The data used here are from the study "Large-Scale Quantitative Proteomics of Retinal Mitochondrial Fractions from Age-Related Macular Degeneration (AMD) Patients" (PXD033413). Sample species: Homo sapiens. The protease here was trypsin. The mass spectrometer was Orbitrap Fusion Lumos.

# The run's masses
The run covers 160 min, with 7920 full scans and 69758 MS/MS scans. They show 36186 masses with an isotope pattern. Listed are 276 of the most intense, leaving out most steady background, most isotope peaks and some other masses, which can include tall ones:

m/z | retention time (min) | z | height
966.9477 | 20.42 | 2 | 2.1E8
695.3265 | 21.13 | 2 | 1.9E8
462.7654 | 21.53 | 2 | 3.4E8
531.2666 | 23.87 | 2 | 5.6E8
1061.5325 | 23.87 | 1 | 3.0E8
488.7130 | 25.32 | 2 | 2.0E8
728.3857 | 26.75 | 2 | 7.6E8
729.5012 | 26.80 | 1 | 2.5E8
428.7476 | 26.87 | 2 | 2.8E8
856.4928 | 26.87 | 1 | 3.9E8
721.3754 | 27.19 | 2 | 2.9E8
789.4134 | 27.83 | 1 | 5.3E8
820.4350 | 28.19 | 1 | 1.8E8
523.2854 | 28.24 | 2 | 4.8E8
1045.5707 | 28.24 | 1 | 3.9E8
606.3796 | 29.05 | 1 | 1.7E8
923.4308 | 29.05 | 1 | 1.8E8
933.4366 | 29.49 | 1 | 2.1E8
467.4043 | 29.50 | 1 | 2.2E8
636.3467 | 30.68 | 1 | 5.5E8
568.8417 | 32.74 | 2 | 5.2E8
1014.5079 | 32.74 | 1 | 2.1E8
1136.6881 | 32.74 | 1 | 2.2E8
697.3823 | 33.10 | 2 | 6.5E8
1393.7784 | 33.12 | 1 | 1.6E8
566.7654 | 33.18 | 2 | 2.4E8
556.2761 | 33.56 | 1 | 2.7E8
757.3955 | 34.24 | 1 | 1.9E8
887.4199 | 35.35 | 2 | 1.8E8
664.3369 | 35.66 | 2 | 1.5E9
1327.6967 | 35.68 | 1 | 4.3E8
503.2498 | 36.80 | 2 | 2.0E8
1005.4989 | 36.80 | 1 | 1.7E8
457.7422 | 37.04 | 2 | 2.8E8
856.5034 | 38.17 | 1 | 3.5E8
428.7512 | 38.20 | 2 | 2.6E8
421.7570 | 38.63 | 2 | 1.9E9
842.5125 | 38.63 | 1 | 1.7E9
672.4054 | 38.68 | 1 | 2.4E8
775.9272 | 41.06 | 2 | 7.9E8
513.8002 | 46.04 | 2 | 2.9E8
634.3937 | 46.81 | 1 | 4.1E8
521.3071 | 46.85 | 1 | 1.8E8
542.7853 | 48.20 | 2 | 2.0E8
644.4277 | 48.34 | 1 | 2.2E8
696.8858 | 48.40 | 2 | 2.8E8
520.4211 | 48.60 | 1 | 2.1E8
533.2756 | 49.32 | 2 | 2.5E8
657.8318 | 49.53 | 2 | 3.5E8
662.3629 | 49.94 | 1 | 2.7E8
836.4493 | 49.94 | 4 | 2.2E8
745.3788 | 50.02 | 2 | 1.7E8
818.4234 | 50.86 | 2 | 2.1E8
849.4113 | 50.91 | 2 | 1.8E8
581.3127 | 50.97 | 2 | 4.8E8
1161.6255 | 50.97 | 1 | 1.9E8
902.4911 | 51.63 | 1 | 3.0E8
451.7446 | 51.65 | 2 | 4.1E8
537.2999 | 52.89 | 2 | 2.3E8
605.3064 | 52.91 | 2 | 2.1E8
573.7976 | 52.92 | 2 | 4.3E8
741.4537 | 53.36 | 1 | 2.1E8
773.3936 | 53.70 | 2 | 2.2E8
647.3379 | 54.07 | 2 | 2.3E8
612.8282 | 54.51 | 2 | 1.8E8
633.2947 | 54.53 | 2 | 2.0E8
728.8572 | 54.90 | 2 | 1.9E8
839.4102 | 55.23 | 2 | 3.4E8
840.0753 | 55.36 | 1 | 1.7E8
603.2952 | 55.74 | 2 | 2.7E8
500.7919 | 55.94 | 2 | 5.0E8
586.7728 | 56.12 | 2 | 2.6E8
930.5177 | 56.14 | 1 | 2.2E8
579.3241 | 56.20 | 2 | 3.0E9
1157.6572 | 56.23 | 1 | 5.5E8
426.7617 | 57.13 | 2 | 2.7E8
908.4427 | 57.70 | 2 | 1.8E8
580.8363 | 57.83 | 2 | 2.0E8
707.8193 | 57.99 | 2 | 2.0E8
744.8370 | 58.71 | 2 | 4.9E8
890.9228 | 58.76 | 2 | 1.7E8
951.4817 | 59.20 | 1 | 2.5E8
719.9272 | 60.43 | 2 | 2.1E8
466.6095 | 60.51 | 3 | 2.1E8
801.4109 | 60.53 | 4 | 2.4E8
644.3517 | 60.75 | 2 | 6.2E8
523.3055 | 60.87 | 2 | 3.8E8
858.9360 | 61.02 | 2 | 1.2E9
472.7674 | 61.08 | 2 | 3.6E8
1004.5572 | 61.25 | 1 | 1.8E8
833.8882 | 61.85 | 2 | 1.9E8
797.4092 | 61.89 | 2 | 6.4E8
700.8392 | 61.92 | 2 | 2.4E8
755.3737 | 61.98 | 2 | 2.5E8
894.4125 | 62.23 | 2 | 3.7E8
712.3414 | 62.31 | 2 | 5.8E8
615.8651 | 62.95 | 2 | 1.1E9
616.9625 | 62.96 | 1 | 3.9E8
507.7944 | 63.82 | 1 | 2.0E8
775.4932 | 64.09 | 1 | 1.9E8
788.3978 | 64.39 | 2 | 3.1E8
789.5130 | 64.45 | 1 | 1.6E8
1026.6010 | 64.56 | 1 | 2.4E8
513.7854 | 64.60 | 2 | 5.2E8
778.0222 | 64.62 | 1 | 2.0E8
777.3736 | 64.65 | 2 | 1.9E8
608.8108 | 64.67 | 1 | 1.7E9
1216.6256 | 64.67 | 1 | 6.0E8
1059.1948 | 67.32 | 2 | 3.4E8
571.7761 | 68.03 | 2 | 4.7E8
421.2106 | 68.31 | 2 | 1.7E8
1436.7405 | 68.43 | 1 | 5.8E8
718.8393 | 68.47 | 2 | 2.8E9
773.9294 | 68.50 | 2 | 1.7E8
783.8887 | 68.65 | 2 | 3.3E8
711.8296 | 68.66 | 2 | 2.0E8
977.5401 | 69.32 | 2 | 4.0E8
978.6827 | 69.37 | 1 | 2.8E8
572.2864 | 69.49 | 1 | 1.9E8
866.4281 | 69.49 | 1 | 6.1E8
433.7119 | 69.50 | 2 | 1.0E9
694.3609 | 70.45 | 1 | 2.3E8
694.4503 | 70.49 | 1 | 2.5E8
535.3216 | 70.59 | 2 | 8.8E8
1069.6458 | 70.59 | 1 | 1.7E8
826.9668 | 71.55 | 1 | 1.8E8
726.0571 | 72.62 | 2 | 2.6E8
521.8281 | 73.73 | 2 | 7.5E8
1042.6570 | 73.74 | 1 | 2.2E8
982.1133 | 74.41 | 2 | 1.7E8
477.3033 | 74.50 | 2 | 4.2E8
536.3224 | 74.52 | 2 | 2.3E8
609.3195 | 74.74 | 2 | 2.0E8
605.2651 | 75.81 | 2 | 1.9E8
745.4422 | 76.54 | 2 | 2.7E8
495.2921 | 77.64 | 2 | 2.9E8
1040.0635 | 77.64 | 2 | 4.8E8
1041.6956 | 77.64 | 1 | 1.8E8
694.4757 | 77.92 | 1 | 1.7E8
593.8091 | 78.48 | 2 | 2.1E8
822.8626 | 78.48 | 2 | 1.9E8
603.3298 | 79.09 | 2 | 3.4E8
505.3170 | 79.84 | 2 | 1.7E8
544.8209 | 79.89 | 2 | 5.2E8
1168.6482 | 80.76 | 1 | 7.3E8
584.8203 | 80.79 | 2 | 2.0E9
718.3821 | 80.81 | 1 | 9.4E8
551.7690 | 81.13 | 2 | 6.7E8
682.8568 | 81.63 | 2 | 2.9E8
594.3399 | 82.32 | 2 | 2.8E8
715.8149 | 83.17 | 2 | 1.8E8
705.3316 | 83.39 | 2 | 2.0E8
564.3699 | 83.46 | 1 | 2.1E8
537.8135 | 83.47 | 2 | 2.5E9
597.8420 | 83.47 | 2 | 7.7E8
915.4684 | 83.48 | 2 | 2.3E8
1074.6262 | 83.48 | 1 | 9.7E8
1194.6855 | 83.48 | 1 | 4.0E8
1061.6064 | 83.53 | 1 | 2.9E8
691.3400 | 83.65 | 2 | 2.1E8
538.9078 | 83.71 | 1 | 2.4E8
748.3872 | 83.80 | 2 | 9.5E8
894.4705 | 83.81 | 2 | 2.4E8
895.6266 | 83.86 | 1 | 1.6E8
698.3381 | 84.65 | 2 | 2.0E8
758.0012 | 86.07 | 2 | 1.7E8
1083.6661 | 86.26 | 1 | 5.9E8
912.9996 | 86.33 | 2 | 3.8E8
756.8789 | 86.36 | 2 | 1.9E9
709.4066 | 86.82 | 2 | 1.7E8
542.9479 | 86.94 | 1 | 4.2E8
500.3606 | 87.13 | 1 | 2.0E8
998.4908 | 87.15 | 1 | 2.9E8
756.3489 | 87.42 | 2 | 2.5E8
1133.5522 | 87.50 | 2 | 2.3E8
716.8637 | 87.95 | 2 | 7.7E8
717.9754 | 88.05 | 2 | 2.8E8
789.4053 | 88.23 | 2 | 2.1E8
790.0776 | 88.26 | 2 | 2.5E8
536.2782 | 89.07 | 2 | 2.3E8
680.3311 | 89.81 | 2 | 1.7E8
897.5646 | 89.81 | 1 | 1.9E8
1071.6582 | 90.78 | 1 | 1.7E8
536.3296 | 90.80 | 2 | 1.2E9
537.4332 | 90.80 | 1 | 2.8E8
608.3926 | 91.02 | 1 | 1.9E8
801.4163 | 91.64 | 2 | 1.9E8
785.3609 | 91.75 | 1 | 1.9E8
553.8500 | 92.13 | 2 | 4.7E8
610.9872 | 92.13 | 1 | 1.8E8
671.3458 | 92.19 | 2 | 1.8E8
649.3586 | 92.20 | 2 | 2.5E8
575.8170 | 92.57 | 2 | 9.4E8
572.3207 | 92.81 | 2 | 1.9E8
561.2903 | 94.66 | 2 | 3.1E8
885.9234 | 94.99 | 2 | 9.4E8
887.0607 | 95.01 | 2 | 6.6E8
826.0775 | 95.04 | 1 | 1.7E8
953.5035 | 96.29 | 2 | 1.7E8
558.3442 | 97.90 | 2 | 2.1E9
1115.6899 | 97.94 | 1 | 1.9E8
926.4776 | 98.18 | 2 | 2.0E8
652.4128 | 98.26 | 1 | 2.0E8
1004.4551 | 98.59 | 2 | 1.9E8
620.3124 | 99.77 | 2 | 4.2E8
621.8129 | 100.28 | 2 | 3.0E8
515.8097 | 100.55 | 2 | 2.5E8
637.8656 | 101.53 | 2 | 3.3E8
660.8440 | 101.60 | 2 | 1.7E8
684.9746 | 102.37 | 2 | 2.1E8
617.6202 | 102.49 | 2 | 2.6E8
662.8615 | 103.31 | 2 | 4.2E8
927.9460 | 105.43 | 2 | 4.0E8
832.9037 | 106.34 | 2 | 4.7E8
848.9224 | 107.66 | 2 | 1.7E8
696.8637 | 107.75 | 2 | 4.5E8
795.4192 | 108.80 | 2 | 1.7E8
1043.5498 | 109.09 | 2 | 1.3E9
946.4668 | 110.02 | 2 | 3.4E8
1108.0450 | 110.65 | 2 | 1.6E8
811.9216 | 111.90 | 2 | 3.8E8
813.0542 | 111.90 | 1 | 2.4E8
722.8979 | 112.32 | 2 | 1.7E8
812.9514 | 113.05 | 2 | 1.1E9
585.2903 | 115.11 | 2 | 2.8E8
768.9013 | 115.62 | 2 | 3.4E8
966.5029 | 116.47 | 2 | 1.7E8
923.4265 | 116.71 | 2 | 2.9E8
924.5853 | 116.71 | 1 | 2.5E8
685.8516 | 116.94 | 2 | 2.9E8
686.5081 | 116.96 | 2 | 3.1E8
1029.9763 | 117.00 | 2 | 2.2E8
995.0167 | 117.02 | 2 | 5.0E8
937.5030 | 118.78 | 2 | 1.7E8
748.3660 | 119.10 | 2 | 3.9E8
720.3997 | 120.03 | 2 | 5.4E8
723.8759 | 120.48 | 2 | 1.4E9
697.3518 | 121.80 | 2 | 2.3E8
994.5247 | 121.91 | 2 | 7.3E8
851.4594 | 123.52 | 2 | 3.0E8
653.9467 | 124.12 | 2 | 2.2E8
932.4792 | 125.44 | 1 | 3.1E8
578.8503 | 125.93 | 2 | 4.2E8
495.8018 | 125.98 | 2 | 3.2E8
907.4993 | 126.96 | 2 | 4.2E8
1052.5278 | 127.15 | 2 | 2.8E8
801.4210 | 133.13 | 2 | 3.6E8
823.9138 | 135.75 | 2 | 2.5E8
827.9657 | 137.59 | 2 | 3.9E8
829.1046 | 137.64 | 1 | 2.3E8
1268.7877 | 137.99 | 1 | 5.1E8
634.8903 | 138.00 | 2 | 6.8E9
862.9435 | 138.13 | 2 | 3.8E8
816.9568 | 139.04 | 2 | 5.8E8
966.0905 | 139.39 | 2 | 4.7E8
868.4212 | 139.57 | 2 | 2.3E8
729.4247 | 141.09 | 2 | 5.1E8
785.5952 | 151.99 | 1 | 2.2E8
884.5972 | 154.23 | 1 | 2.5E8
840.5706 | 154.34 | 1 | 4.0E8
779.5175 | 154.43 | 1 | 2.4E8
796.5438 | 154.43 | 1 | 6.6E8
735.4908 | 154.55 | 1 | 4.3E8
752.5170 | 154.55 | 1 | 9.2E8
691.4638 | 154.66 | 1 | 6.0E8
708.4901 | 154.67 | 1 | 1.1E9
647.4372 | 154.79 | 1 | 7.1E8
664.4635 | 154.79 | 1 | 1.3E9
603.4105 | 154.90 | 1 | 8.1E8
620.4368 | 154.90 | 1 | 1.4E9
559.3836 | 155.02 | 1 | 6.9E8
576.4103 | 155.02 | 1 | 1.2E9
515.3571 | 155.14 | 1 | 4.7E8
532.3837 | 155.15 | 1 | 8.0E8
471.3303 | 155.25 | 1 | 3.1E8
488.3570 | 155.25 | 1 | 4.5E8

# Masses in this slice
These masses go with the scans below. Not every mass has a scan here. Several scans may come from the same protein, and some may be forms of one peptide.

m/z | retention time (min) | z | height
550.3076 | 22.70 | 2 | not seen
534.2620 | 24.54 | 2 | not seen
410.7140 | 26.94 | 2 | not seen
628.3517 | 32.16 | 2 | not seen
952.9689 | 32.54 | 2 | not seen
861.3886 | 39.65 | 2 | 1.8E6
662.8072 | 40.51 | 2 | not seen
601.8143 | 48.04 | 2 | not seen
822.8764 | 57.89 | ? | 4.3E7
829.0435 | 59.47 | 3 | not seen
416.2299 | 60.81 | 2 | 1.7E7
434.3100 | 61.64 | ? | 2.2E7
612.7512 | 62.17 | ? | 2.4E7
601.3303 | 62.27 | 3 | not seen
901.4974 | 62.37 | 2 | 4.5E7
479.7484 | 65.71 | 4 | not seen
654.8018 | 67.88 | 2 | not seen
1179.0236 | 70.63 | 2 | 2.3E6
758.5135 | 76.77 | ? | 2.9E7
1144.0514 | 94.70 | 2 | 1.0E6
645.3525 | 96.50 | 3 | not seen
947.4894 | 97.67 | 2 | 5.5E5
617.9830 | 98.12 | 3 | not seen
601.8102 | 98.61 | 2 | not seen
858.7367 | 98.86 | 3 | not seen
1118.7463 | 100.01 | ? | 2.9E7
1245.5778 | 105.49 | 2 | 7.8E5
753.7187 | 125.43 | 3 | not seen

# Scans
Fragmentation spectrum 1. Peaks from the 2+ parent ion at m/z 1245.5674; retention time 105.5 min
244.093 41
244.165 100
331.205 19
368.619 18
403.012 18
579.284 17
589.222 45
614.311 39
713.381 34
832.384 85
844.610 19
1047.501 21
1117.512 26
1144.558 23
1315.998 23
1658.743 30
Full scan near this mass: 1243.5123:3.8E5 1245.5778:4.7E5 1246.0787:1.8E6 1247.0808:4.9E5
Annotation: 244.17 (y2 +PK), 832.38 (y7), 1117.51 (y10 +GLD), 244.09 (b2 +DQ), 614.31 (b5 +LKE), 713.38 (b6 +V), 1658.74 (b14), 589.22 (PNDFD internal)
Likeliest peptide: DQLKEVWEETDGLDPNDFDPK (90%)
Source protein: Nucleobindin-2 (NUCB2, P80303)

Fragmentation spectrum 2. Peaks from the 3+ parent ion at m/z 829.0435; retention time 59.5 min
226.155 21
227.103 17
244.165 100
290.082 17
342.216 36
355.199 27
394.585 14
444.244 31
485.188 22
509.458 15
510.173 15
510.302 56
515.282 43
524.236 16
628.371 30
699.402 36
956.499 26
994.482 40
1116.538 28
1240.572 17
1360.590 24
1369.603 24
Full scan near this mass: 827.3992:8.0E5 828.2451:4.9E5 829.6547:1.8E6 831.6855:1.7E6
Annotation: 244.17 (y2 +PK), 444.24 (y4 +AE), 515.28 (y5 +A), 628.37 (y6 +L), 699.40 (y7 +A), 956.50 (y9 +EQ), 1116.54 (y10 +C[Carbamidomethyl]), 1360.59 (y12 +DE), 342.22 (b4), 510.30 (b6 +PA), 994.48 (b10), 1240.57 (b12 +MD), 1369.60 (b13 +E), 226.16 (y2-18), 355.20 (y3-18), 227.10 (PE internal), 290.08 (EC[Carbamidomethyl] internal), 485.19 (PEEE internal), 524.24 (PAPEE internal)
Likeliest peptide: KAAAPAPEEEMDEC[Carbamidomethyl]EQALAAEPK (99%)
Source protein: Elongation factor 1-gamma (EEF1G, P26641)

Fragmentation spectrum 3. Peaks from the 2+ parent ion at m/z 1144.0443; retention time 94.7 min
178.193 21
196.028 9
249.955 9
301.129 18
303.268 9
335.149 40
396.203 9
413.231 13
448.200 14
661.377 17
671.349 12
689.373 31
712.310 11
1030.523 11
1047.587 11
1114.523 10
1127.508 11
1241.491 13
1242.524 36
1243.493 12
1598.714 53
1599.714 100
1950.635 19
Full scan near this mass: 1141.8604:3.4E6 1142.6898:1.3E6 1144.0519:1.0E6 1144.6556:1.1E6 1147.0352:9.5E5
Annotation: 335.15 (y2 +C[Carbamidomethyl]R), 712.31 (y5 +VYD), 1241.49 (y10), 1598.71 (y13 +PFL), 413.23 (b3 +KFH), 689.37 (b5 +YL), 396.20 (b3-17), 661.38 (a5), 448.20 (FHY internal), 1599.71 (y13 13C)
Likeliest peptide: KFHYLPFLPSTEDVYDC[Carbamidomethyl]R (90%)
Source protein: HLA class II histocompatibility antigen, DR alpha chain (HLA-DRA, P01903)

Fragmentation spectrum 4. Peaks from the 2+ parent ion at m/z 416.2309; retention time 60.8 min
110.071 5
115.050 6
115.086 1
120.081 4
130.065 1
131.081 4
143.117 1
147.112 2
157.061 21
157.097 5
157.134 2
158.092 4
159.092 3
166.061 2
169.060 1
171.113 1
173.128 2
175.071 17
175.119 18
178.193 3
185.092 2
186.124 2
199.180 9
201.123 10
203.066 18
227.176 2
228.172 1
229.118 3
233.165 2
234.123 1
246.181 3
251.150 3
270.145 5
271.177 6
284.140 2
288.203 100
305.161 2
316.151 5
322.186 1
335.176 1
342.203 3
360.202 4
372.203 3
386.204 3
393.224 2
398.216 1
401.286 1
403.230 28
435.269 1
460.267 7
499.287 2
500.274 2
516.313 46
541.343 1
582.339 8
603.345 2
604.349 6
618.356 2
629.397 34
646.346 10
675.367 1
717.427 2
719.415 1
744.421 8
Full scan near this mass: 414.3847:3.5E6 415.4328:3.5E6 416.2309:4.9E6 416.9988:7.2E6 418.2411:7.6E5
Annotation: 175.12 (y1 +R), 288.20 (y2 +L), 403.23 (y3 +D), 516.31 (y4 +L), 629.40 (y5 +I), 744.42 (y6 +D), 203.07 (b2 +SD), 316.15 (b3 +I), 158.09 (y1-17), 271.18 (y2-17), 386.20 (y3-17), 499.29 (y4-17), 175.07 (a2), 199.18 (IL-28 internal), 201.12 (DI-28 internal), 227.18 (IL internal), 229.12 (DI internal), 342.20 (DIL internal)
Likeliest peptide: SDILDLR (95%); else SDIIDLR (5%)
Source protein: Collectin-12 (COLEC12, Q5KU26) (or a close relative)

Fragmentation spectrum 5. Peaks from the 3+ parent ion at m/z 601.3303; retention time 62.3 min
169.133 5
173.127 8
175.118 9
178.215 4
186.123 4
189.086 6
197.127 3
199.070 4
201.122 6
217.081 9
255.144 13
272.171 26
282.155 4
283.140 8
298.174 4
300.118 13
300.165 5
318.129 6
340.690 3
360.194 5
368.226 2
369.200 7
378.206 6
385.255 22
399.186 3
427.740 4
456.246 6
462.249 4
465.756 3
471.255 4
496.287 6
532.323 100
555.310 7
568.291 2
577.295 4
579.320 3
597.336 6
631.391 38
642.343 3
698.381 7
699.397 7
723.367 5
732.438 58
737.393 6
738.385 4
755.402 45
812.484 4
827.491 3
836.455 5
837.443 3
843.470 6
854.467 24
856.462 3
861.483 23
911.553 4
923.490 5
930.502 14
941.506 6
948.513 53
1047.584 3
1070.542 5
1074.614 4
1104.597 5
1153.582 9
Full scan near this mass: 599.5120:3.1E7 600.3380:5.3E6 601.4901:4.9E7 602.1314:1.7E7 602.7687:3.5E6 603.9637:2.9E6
Annotation: 175.12 (y1 +R), 272.17 (y2 +P), 385.26 (y3 +L), 532.32 (y4 +F), 631.39 (y5 +V), 732.44 (y6 +T), 861.48 (y7 +E), 948.51 (y8 +S), 1047.58 (y9 +V), 1104.60 (y10 +G), 300.17 (b3 +NGK), 496.29 (b5 +PV), 597.34 (b6 +T), 698.38 (b7 +T), 755.40 (b8 +G), 378.21 (b8^2), 854.47 (b9 +V), 427.74 (b9^2), 941.51 (b10 +S), 471.26 (b10^2), 1070.54 (b11 +E), 255.14 (y2-17), 368.23 (y3-17), 843.47 (y7-18), 930.50 (y8-18), 465.76 (y8-18^2), 282.16 (b3-18), 283.14 (b3-17), 579.32 (b6-18), 340.69 (b7-18^2), 737.39 (b8-18), 738.39 (b8-17), 369.20 (b8-18^2), 836.46 (b9-18), 837.44 (b9-17), 923.49 (b10-18), 462.25 (b10-18^2), 1153.58 (b12-18), 577.30 (b12-18^2), 169.13 (PV-28 internal), 173.13 (VT-28 internal), 186.12 (GK internal), 189.09 (SE-28 internal), 197.13 (PV internal), 199.07 (SE-18 internal), 201.12 (VT internal), 217.08 (SE internal), 298.17 (PVT internal), 300.12 (SET-18 internal), 318.13 (SET internal), 456.25 (PVTTG internal), 555.31 (PVTTGV internal)
Likeliest peptide: NGKPVTTGVSETVFLPR (99%)
Source protein: HLA class II histocompatibility antigen, DR alpha chain (HLA-DRA, P01903)

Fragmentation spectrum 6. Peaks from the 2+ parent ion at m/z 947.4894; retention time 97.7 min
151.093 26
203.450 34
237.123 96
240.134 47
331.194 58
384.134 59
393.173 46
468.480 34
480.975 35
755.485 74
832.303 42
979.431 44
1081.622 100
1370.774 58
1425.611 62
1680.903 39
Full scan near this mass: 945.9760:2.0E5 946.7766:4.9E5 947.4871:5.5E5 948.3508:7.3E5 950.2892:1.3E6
Annotation: 755.49 (y6), 1081.62 (y9 +PTQ), 1370.77 (y12 +TST), 393.17 (b3 +TYQ), 237.12 (a2)
Likeliest peptide: TYQMTSTPTQPIVIWK (85%)
Source protein: Lipolysis-stimulated lipoprotein receptor (LSR, Q86X29)

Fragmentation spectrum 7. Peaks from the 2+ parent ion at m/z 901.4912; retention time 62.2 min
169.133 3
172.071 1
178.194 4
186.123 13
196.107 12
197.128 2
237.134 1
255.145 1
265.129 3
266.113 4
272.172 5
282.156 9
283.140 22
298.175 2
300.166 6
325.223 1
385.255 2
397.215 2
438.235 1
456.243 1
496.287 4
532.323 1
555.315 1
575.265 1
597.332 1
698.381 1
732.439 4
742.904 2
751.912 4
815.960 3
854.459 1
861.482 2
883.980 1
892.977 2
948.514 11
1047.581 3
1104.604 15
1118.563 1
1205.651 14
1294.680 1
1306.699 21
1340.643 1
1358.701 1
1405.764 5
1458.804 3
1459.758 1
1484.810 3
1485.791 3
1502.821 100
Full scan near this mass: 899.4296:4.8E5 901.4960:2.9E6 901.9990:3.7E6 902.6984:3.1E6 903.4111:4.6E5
Same neutral mass as scan 5, in a different charge state and at about the same time. The peaks in common include that scan's y2, y3, y4, y6, y7, y8, y9 and y10.
Annotation: 272.17 (y2 +PR), 385.26 (y3 +L), 532.32 (y4 +F), 732.44 (y6 +TV), 861.48 (y7 +E), 948.51 (y8 +S), 1047.58 (y9 +V), 1104.60 (y10 +G), 1205.65 (y11 +T), 1306.70 (y12 +T), 1405.76 (y13 +V), 1502.82 (y14 +P), 751.91 (y14^2), 815.96 (y15^2 +K), 172.07 (b2 +NG), 300.17 (b3 +K), 397.22 (b4 +P), 496.29 (b5 +V), 597.33 (b6 +T), 698.38 (b7 +T), 255.15 (y2-17), 1484.81 (y14-18), 1485.79 (y14-17), 742.90 (y14-18^2), 282.16 (b3-18), 283.14 (b3-17), 892.98 (parent-17^2), 169.13 (PV-28 internal), 186.12 (GK internal), 197.13 (PV internal), 298.18 (PVT internal), 325.22 (KPV internal), 456.24 (PVTTG internal), 555.32 (PVTTGV internal)
Likeliest peptide: NGKPVTTGVSETVFLPR (99%)
Source protein: HLA class II histocompatibility antigen, DR alpha chain (HLA-DRA, P01903)

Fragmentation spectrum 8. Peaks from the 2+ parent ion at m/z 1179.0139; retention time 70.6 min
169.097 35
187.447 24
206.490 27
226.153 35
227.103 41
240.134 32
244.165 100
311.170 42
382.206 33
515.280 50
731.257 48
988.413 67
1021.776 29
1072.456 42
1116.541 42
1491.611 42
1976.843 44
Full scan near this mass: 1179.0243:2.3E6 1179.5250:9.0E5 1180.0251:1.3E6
Against scan 2, the neutral mass is about 128.10 Da lighter. Shared peaks include that scan's y2 and y5. Moved by the same mass: that scan's b6 to 382.21 (b5 here).
Annotation: 244.17 (y2 +PK), 515.28 (y5 +AAE), 988.41 (y17^2), 1072.46 (y19^2 +PA), 311.17 (b4), 382.21 (b5 +A), 226.15 (y2-18), 169.10 (AP internal), 227.10 (PE internal), 240.13 (AAP internal), 731.26 (PEEEMD internal)
Likeliest peptide: AAAPAPEEEMDEC[Carbamidomethyl]EQALAAEPK (90%)
Source protein: Elongation factor 1-gamma (EEF1G, P26641)

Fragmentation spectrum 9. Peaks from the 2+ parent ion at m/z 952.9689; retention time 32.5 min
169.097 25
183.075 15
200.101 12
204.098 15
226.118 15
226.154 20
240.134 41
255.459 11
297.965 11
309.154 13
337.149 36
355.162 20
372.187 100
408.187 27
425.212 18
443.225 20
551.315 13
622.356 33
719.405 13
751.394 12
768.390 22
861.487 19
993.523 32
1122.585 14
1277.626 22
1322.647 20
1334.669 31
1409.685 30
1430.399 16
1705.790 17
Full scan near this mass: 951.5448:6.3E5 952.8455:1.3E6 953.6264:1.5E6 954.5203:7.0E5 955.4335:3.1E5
Annotation: no assignments
Likeliest peptide: unidentified

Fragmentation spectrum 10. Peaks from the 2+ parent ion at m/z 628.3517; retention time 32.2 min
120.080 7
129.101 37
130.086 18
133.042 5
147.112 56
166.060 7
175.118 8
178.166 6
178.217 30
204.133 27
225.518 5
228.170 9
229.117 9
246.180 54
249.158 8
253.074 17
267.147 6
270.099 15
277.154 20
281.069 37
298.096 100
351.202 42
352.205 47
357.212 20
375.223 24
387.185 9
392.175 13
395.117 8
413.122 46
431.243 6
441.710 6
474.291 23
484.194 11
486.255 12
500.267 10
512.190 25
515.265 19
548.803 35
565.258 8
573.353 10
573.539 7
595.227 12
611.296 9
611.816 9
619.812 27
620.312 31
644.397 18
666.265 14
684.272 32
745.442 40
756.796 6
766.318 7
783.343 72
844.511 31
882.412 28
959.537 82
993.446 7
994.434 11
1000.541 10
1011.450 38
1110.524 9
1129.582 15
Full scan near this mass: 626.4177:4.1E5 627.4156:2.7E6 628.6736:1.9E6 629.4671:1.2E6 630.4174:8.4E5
Annotation: no assignments
Likeliest peptide: unknown
Seems to contain ions of: C[Carbamidomethyl]HDVTAVVEVK, 2+, precursor 628.82. Ions: 147.11 (y1), 246.18 (y2), 298.10 (b2), 375.22 (y3), 413.12 (b3), 474.29 (y4), 512.19 (b4), 644.40 (y6), 745.44 (y7), 783.34 (b7), 844.51 (y8), 882.41 (b8), 959.54 (y9), 1011.45 (b9), 1110.52 (b10)

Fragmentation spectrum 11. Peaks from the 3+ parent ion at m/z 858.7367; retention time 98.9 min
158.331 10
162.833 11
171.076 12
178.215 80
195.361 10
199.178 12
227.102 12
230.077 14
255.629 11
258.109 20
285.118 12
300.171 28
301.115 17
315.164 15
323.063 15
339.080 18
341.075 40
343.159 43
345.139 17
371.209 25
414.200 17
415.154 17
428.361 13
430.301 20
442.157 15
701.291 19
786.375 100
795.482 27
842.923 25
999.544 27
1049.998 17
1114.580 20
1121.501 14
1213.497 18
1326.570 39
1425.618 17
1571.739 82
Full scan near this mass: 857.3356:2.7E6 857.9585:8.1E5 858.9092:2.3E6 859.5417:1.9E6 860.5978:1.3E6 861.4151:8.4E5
Annotation: 430.30 (y4), 999.54 (y8), 1114.58 (y9 +D), 1571.74 (y13), 786.38 (y13^2), 842.92 (y14^2 +I), 258.11 (b3-18), 345.14 (b4-18), 301.12 (AND internal), 315.16 (ADK internal), 343.16 (NDI internal), 414.20 (ANDI internal), 415.15 (NAND internal), 701.29 (PEC[Carbamidomethyl]ADK internal)
Likeliest peptide: SSTSNANDIIPEC[Carbamidomethyl]ADKYYDALVK (60%)
Source protein: Ras GTPase-activating-like protein IQGAP2 (IQGAP2, Q13576), if the peptide is right

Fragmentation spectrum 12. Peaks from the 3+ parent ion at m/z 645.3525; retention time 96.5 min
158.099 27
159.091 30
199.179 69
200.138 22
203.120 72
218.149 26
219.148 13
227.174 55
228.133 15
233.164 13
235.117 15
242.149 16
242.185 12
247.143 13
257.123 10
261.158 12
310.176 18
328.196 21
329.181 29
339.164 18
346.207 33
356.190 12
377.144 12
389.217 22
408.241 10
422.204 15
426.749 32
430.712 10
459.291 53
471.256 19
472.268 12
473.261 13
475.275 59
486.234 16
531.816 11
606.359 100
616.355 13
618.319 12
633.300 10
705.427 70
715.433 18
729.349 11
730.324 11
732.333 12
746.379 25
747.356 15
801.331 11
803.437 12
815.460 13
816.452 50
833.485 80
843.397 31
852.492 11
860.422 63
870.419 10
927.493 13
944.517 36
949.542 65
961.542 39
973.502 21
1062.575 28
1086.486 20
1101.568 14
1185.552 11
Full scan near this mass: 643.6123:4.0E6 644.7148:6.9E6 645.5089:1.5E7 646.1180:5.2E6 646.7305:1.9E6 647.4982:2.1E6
Annotation: 218.15 (y2 +AK), 346.21 (y3 +Q), 459.29 (y4 +L), 606.36 (y5 +F), 705.43 (y6 +V), 833.49 (y7 +Q), 961.54 (y8 +Q), 242.19 (b2 +IK), 471.26 (b4 +ND), 618.32 (b5 +F), 746.38 (b6 +Q), 860.42 (b7 +N), 430.71 (b7^2), 973.50 (b8 +L), 1101.57 (b9 +Q), 200.14 (y2-18), 328.20 (y3-18), 329.18 (y3-17), 816.45 (y7-17), 944.52 (y8-17), 729.35 (b6-17), 843.40 (b7-17), 422.20 (b7-17^2), 219.15 (VF-28 internal), 228.13 (NL internal), 233.16 (FL-28 internal), 242.15 (LQ internal), 247.14 (VF internal), 257.12 (QQ internal), 261.16 (FL internal), 356.19 (QNL internal), 377.14 (NDF internal), 389.22 (FLQ internal)
Likeliest peptide: IKNDFQNLQQVFLQAK (99%)
Source protein: Collectin-12 (COLEC12, Q5KU26)

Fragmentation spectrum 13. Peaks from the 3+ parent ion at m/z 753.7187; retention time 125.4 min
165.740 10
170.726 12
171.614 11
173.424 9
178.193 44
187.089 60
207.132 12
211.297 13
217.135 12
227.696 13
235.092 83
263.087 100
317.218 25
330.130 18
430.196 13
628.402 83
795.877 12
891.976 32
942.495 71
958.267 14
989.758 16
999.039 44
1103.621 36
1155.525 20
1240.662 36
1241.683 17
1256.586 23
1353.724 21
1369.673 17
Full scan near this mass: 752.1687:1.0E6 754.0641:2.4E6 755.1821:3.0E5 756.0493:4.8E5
Annotation: 317.22 (y3 +GLK), 628.40 (y6 +PTL), 1103.62 (y10), 1240.66 (y11 +H), 891.98 (y16^2), 942.50 (y17^2 +T), 999.04 (y18^2 +I), 263.09 (b2 +MM), 235.09 (a2), 430.20 (SQDV internal)
Likeliest peptide: MMITSQDVLHSW[Dioxidation]AVPTLGLK (35%)
Source protein: Cytochrome c oxidase subunit 2 (MT-CO2, P00403), if the peptide is right

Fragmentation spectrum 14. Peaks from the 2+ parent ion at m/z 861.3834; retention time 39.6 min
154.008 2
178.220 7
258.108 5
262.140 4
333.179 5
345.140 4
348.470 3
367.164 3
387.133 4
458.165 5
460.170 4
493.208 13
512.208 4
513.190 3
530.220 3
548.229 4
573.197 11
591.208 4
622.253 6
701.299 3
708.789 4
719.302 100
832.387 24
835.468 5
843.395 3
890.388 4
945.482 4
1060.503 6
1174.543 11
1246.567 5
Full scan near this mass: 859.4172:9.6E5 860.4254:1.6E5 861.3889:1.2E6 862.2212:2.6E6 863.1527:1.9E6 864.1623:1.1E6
Annotation: 262.14 (y2 +DK), 333.18 (y3 +A), 493.21 (y4 +C[Carbamidomethyl]), 622.25 (y5 +E), 719.30 (y6 +P), 832.39 (y7 +I), 945.48 (y8 +I), 1060.50 (y9 +D), 1174.54 (y10 +N), 548.23 (b6), 890.39 (b9 +NDI), 701.30 (y6-18), 258.11 (b3-18), 345.14 (b4-18), 460.17 (b5-17), 530.22 (b6-18), 387.13 (PEC[Carbamidomethyl] internal), 573.20 (PEC[Carbamidomethyl]AD internal)
Likeliest peptide: SSTSNANDIIPEC[Carbamidomethyl]ADK (99%)
Source protein: Ras GTPase-activating-like protein IQGAP2 (IQGAP2, Q13576)

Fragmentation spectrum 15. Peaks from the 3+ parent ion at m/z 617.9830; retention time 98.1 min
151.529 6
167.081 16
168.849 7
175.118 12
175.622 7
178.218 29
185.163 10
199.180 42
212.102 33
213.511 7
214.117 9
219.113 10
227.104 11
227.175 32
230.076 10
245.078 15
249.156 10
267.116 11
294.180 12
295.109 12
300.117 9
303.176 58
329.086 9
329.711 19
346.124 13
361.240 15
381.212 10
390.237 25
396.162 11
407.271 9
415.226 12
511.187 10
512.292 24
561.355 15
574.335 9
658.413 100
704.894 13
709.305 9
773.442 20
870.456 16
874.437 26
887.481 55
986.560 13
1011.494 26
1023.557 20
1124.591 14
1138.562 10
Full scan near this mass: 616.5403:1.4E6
Annotation: 361.24 (y3 +TIK), 561.36 (y5 +SL), 658.41 (y6 +P), 329.71 (y6^2), 773.44 (y7 +D), 887.48 (y8 +N), 986.56 (y9 +V), 227.18 (b2 +IL), 390.24 (b3 +Y), 870.46 (y8-17), 199.18 (a2), 214.12 (VN internal), 230.08 (ND internal), 245.08 (DE internal), 267.12 (YM-28 internal), 295.11 (YM internal), 300.12 (DPS internal), 346.12 (TDE internal), 511.19 (YMTD internal)
Likeliest peptide: ILYMTDEVNDPSLTIK (99%)
Source protein: Cytochrome c oxidase subunit 2 (MT-CO2, P00403)

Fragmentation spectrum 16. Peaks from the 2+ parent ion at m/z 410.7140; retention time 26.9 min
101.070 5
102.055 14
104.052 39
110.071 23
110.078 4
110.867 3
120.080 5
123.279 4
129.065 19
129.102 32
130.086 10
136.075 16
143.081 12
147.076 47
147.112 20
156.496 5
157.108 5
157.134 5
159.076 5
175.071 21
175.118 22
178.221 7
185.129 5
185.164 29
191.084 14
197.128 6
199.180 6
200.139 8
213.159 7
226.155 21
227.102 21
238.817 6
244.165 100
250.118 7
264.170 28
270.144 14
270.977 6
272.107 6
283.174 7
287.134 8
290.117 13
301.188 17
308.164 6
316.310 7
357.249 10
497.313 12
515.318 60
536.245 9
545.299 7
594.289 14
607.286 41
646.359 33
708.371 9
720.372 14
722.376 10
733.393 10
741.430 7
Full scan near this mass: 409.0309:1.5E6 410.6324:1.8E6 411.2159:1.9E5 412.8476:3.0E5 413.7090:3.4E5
Annotation: 147.11 (y1 +K), 244.17 (y2 +P), 357.25 (y3 +L), 515.32 (y5 +GT), 646.36 (y6 +M), 733.39 (y7 +S), 175.07 (b2 +SS), 129.10 (y1-18), 130.09 (y1-17), 226.16 (y2-18), 497.31 (y5-18), 147.08 (a2), 159.08 (GT internal), 272.11 (MGT-18 internal), 290.12 (MGT internal), 104.05 (immonium M)
Likeliest peptide: SSMGTLPK (99%)
Source protein: Hydroxymethylglutaryl-CoA lyase, mitochondrial (HMGCL, P35914)

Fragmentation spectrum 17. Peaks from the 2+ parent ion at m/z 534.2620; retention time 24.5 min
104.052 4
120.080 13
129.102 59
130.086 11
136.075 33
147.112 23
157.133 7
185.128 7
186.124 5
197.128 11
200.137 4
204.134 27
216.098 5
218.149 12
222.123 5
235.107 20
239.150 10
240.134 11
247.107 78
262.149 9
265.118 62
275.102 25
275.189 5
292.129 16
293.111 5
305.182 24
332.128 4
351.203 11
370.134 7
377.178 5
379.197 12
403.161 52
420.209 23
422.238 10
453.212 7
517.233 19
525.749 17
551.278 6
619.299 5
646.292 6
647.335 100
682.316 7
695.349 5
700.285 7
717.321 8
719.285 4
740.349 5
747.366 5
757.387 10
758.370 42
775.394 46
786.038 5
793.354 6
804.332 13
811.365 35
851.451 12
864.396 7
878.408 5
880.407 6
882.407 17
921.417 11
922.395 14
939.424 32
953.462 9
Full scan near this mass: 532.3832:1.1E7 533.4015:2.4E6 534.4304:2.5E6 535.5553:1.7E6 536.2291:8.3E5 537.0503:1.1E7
Annotation: 147.11 (y1 +K), 204.13 (y2 +G), 351.20 (y3 +F), 422.24 (y4 +A), 551.28 (y5 +E), 682.32 (y6 +M), 811.37 (y7 +E), 939.42 (y8 +Q), 646.29 (b5), 717.32 (b6 +A), 864.40 (b7 +F), 921.42 (b8 +G), 129.10 (y1-18), 130.09 (y1-17), 186.12 (y2-18), 793.35 (y7-18), 922.40 (y8-17), 239.15 (b2-18), 240.13 (b2-17), 700.29 (b6-17), 525.75 (parent-17^2), 332.13 (MEA internal), 104.05 (immonium M), 120.08 (immonium F)
Likeliest peptide: KQEMEAFGK (99%)
Source protein: Spectrin beta chain, non-erythrocytic 2 (SPTBN2, O15020)
Probably mixed in: EYQLNDSAK, 2+, precursor 534.25. Ions: 218.15 (y2), 293.11 (b2), 305.18 (y3), 420.21 (y4), 647.34 (y6), 775.39 (y7)

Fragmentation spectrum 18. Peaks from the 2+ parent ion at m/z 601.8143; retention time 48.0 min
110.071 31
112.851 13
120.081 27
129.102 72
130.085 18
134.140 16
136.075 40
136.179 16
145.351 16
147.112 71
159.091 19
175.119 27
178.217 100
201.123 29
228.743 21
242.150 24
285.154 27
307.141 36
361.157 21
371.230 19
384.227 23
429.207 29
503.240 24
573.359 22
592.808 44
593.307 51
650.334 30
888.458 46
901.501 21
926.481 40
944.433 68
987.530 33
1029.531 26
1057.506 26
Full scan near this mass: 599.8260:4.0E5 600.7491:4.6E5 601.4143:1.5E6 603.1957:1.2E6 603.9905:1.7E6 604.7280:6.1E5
Annotation: no assignments
Likeliest peptide: no reliable match

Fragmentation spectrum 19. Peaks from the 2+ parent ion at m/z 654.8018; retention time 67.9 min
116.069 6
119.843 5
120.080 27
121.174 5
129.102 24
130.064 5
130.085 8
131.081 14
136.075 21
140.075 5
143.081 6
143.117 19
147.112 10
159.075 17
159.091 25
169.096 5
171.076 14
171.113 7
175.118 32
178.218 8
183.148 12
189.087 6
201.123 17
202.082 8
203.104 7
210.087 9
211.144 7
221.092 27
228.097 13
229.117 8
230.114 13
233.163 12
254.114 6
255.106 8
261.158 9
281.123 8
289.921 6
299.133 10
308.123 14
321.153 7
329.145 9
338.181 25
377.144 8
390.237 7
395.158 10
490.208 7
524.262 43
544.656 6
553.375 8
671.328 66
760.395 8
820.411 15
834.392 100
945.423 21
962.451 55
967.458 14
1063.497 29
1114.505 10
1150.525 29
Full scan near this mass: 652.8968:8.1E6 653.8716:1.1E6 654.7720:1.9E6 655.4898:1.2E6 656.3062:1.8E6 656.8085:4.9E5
Annotation: 175.12 (y1 +R), 338.18 (y2 +Y), 524.26 (y3 +W), 671.33 (y4 +F), 834.39 (y5 +Y), 962.45 (y6 +Q), 1063.50 (y7 +T), 1150.53 (y8 +S), 159.08 (b2 +AS), 321.15 (y2-17), 945.42 (y6-17), 228.10 (b3-18), 329.15 (b4-18), 131.08 (a2), 171.08 (ST-18 internal), 189.09 (ST internal), 230.11 (TQ internal), 120.08 (immonium F), 136.08 (immonium Y), 159.09 (immonium W)
Likeliest peptide: ASSTQYFWYR (99%)
Source protein: Sodium- and chloride-dependent transporter XTRP3 (SLC6A20, Q9NP91)

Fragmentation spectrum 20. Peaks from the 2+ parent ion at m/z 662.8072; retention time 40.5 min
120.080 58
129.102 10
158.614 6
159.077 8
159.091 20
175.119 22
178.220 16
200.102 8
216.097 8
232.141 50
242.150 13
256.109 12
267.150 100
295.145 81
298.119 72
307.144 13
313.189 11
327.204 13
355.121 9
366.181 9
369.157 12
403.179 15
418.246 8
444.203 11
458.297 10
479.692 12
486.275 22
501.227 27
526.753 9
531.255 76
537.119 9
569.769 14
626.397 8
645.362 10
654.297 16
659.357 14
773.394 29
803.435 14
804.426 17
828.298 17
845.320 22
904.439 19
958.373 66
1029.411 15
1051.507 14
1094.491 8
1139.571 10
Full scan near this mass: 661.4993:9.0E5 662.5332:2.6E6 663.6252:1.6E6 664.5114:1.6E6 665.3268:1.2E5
Annotation: 175.12 (y1 +R), 232.14 (y2 +G), 531.26 (y5 +PSD), 659.36 (y6 +K), 773.39 (y7 +N), 904.44 (y8 +M), 1051.51 (y9 +F), 569.77 (y10^2 +S), 444.20 (y8-17^2), 256.11 (b2-18), 403.18 (b3-18), 654.30 (parent-17^2), 313.19 (KPS internal), 120.08 (immonium F), 159.09 (immonium W)
Likeliest peptide: WSFMNKPSDGR (99%)
Source protein: NADH dehydrogenase [ubiquinone] flavoprotein 1, mitochondrial (NDUFV1, P49821)

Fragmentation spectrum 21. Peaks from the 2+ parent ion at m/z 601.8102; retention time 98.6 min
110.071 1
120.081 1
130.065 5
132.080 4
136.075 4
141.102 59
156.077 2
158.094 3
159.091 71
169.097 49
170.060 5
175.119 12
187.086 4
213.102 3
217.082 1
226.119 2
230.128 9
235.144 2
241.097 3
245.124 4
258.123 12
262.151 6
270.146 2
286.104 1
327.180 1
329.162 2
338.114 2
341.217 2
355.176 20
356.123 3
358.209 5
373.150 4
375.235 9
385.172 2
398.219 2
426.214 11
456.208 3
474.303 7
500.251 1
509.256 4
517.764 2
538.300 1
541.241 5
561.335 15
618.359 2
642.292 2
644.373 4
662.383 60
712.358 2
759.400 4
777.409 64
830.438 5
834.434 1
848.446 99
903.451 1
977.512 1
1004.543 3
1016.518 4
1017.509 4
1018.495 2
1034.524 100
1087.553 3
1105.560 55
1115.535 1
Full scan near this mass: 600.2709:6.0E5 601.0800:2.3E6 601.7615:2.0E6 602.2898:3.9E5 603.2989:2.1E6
Annotation: 175.12 (y1 +R), 262.15 (y2 +S), 375.24 (y3 +L), 474.30 (y4 +V), 561.34 (y5 +S), 662.38 (y6 +T), 777.41 (y7 +D), 848.45 (y8 +A), 1034.52 (y9 +W), 517.76 (y9^2), 1105.56 (y10 +A), 169.10 (b2 +PA), 355.18 (b3 +W), 426.21 (b4 +A), 541.24 (b5 +D), 642.29 (b6 +T), 158.09 (y1-17), 245.12 (y2-17), 358.21 (y3-17), 644.37 (y6-18), 759.40 (y7-18), 830.44 (y8-18), 1016.52 (y9-18), 509.26 (y9-17^2), 1087.55 (y10-18), 141.10 (a2), 327.18 (a3), 398.22 (a4), 217.08 (DT internal), 230.13 (AW-28 internal), 258.12 (AW internal), 329.16 (AWA internal), 373.15 (WAD internal), 159.09 (immonium W)
Likeliest peptide: PAWADTSVLSR (99%)
Source protein: Methylmalonate-semialdehyde/malonate-semialdehyde dehydrogenase [acylating], mitochondrial (ALDH6A1, Q02252)

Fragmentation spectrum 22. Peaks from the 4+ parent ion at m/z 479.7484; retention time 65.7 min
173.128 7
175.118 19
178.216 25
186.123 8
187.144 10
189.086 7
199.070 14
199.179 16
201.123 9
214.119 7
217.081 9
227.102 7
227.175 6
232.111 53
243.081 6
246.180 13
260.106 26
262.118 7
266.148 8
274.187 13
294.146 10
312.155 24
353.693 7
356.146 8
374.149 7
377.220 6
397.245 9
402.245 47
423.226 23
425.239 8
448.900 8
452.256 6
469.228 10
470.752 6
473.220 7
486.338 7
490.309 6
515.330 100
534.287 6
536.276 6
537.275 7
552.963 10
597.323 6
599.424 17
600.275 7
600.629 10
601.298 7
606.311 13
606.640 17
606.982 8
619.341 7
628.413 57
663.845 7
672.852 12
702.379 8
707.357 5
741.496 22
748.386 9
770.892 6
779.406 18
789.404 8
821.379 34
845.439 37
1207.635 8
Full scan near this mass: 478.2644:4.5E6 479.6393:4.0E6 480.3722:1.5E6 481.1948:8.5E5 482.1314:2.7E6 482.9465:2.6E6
Annotation: 246.18 (y2 +VK), 377.22 (y3 +M), 490.31 (y4 +L), 619.34 (y5 +E), 748.39 (y6 +E), 845.44 (y7 +P), 423.23 (y7^2), 1207.64 (y10 +SFK), 672.85 (y11^2 +H), 448.90 (y11^3), 779.41 (y13^2 +NV), 552.96 (y14^3 +V), 606.31 (y15^3 +C[Carbamidomethyl]), 260.11 (b2 +VC[Carbamidomethyl]), 473.22 (b4 +VN), 536.28 (b9^2), 663.85 (y11-18^2), 770.89 (y13-17^2), 232.11 (a2), 356.15 (PEE internal), 374.15 (C[Carbamidomethyl]VN internal), 469.23 (PEEL internal)
Likeliest peptide: VC[Carbamidomethyl]VNVHSFKPEELMVK (99%)
Source protein: Heat shock protein beta-8 (HSPB8, Q9UJY1)
Probably mixed in: ESLLLQVR, 2+, precursor 479.29. Ions: 175.12 (y1), 217.08 (b2), 274.19 (y2), 402.25 (y3), 515.33 (y4), 628.41 (y5), 741.50 (y6)

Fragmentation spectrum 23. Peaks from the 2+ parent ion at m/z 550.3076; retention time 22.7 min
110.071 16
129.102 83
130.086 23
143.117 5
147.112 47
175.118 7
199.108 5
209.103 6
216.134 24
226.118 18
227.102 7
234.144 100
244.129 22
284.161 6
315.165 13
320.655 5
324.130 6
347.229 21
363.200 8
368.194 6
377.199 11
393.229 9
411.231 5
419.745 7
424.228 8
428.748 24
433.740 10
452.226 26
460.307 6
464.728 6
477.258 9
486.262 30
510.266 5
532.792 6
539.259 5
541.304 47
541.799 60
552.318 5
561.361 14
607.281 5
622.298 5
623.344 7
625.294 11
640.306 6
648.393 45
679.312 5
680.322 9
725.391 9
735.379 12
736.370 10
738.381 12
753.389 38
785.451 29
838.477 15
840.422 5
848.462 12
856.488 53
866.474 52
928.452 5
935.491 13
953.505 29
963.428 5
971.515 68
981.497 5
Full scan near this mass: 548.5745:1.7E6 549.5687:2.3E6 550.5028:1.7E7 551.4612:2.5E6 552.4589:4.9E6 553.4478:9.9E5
Annotation: 147.11 (y1 +K), 234.14 (y2 +S), 347.23 (y3 +L), 561.36 (y5 +TL), 648.39 (y6 +S), 785.45 (y7 +H), 393.23 (y7^2), 856.49 (y8 +A), 428.75 (y8^2), 971.52 (y9 +D), 486.26 (y9^2), 244.13 (b2 +KD), 315.17 (b3 +A), 452.23 (b4 +H), 539.26 (b5 +S), 640.31 (b6 +T), 320.66 (b6^2), 753.39 (b7 +L), 377.20 (b7^2), 866.47 (b8 +L), 433.74 (b8^2), 953.51 (b9 +S), 477.26 (b9^2), 129.10 (y1-18), 130.09 (y1-17), 838.48 (y8-18), 419.75 (y8-18^2), 226.12 (b2-18), 227.10 (b2-17), 622.30 (b6-18), 735.38 (b7-18), 736.37 (b7-17), 368.19 (b7-18^2), 848.46 (b8-18), 935.49 (b9-18), 216.13 (a2), 424.23 (a4), 725.39 (a7), 541.30 (parent-18^2), 541.80 (parent-17^2), 209.10 (AH internal), 324.13 (DAH internal), 110.07 (immonium H)
Likeliest peptide: KDAHSTLLSK (99%)
Source protein: Protein NipSnap homolog 1 (NIPSNAP1, Q9BPW8)

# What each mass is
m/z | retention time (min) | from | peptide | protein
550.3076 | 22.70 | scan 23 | KDAHSTLLSK | NIPSNAP1
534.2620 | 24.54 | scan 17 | KQEMEAFGK | SPTBN2
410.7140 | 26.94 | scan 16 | SSMGTLPK | HMGCL
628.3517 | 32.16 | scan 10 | not assigned | -
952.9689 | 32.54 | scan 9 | not assigned | -
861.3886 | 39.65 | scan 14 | SSTSNANDIIPEC[Carbamidomethyl]ADK | IQGAP2
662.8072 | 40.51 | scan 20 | WSFMNKPSDGR | NDUFV1
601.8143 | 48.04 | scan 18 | not assigned | -
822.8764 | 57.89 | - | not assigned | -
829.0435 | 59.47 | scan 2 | KAAAPAPEEEMDEC[Carbamidomethyl]EQALAAEPK | EEF1G
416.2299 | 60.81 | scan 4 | SDILDLR | COLEC12 (or a close relative)
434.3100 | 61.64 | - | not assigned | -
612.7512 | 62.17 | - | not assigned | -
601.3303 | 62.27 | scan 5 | NGKPVTTGVSETVFLPR | HLA-DRA
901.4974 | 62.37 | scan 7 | NGKPVTTGVSETVFLPR | HLA-DRA
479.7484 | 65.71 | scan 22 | VC[Carbamidomethyl]VNVHSFKPEELMVK | HSPB8
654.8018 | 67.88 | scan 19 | ASSTQYFWYR | SLC6A20
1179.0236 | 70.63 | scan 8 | AAAPAPEEEMDEC[Carbamidomethyl]EQALAAEPK | EEF1G
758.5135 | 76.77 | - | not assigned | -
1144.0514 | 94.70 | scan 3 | KFHYLPFLPSTEDVYDC[Carbamidomethyl]R | HLA-DRA
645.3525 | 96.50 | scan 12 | IKNDFQNLQQVFLQAK | COLEC12
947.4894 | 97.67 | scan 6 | TYQMTSTPTQPIVIWK | LSR
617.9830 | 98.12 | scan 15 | ILYMTDEVNDPSLTIK | MT-CO2
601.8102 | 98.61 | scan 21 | PAWADTSVLSR | ALDH6A1
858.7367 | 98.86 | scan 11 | SSTSNANDIIPEC[Carbamidomethyl]ADKYYDALVK (uncertain) | IQGAP2, if the peptide is right
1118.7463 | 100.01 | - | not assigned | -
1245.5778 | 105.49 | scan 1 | DQLKEVWEETDGLDPNDFDPK | NUCB2
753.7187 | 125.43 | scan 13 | MMITSQDVLHSW[Dioxidation]AVPTLGLK (only a guess) | MT-CO2, if the peptide is right

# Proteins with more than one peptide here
- Scans 2 and 8: 2 peptides of Elongation factor 1-gamma (EEF1G, P26641). These scans cover residues 253-275 of its 437 residues.
- Scans 3, 5 and 7: 2 peptides of HLA class II histocompatibility antigen, DR alpha chain (HLA-DRA, P01903). These scans cover residues 149-165 and 172-189 of its 254 residues.
- Scans 4 and 12: 2 peptides of Collectin-12 (COLEC12, Q5KU26). These scans cover residues 113-119 and 237-252 of its 742 residues. 1 of the peptides could also come from a close relative.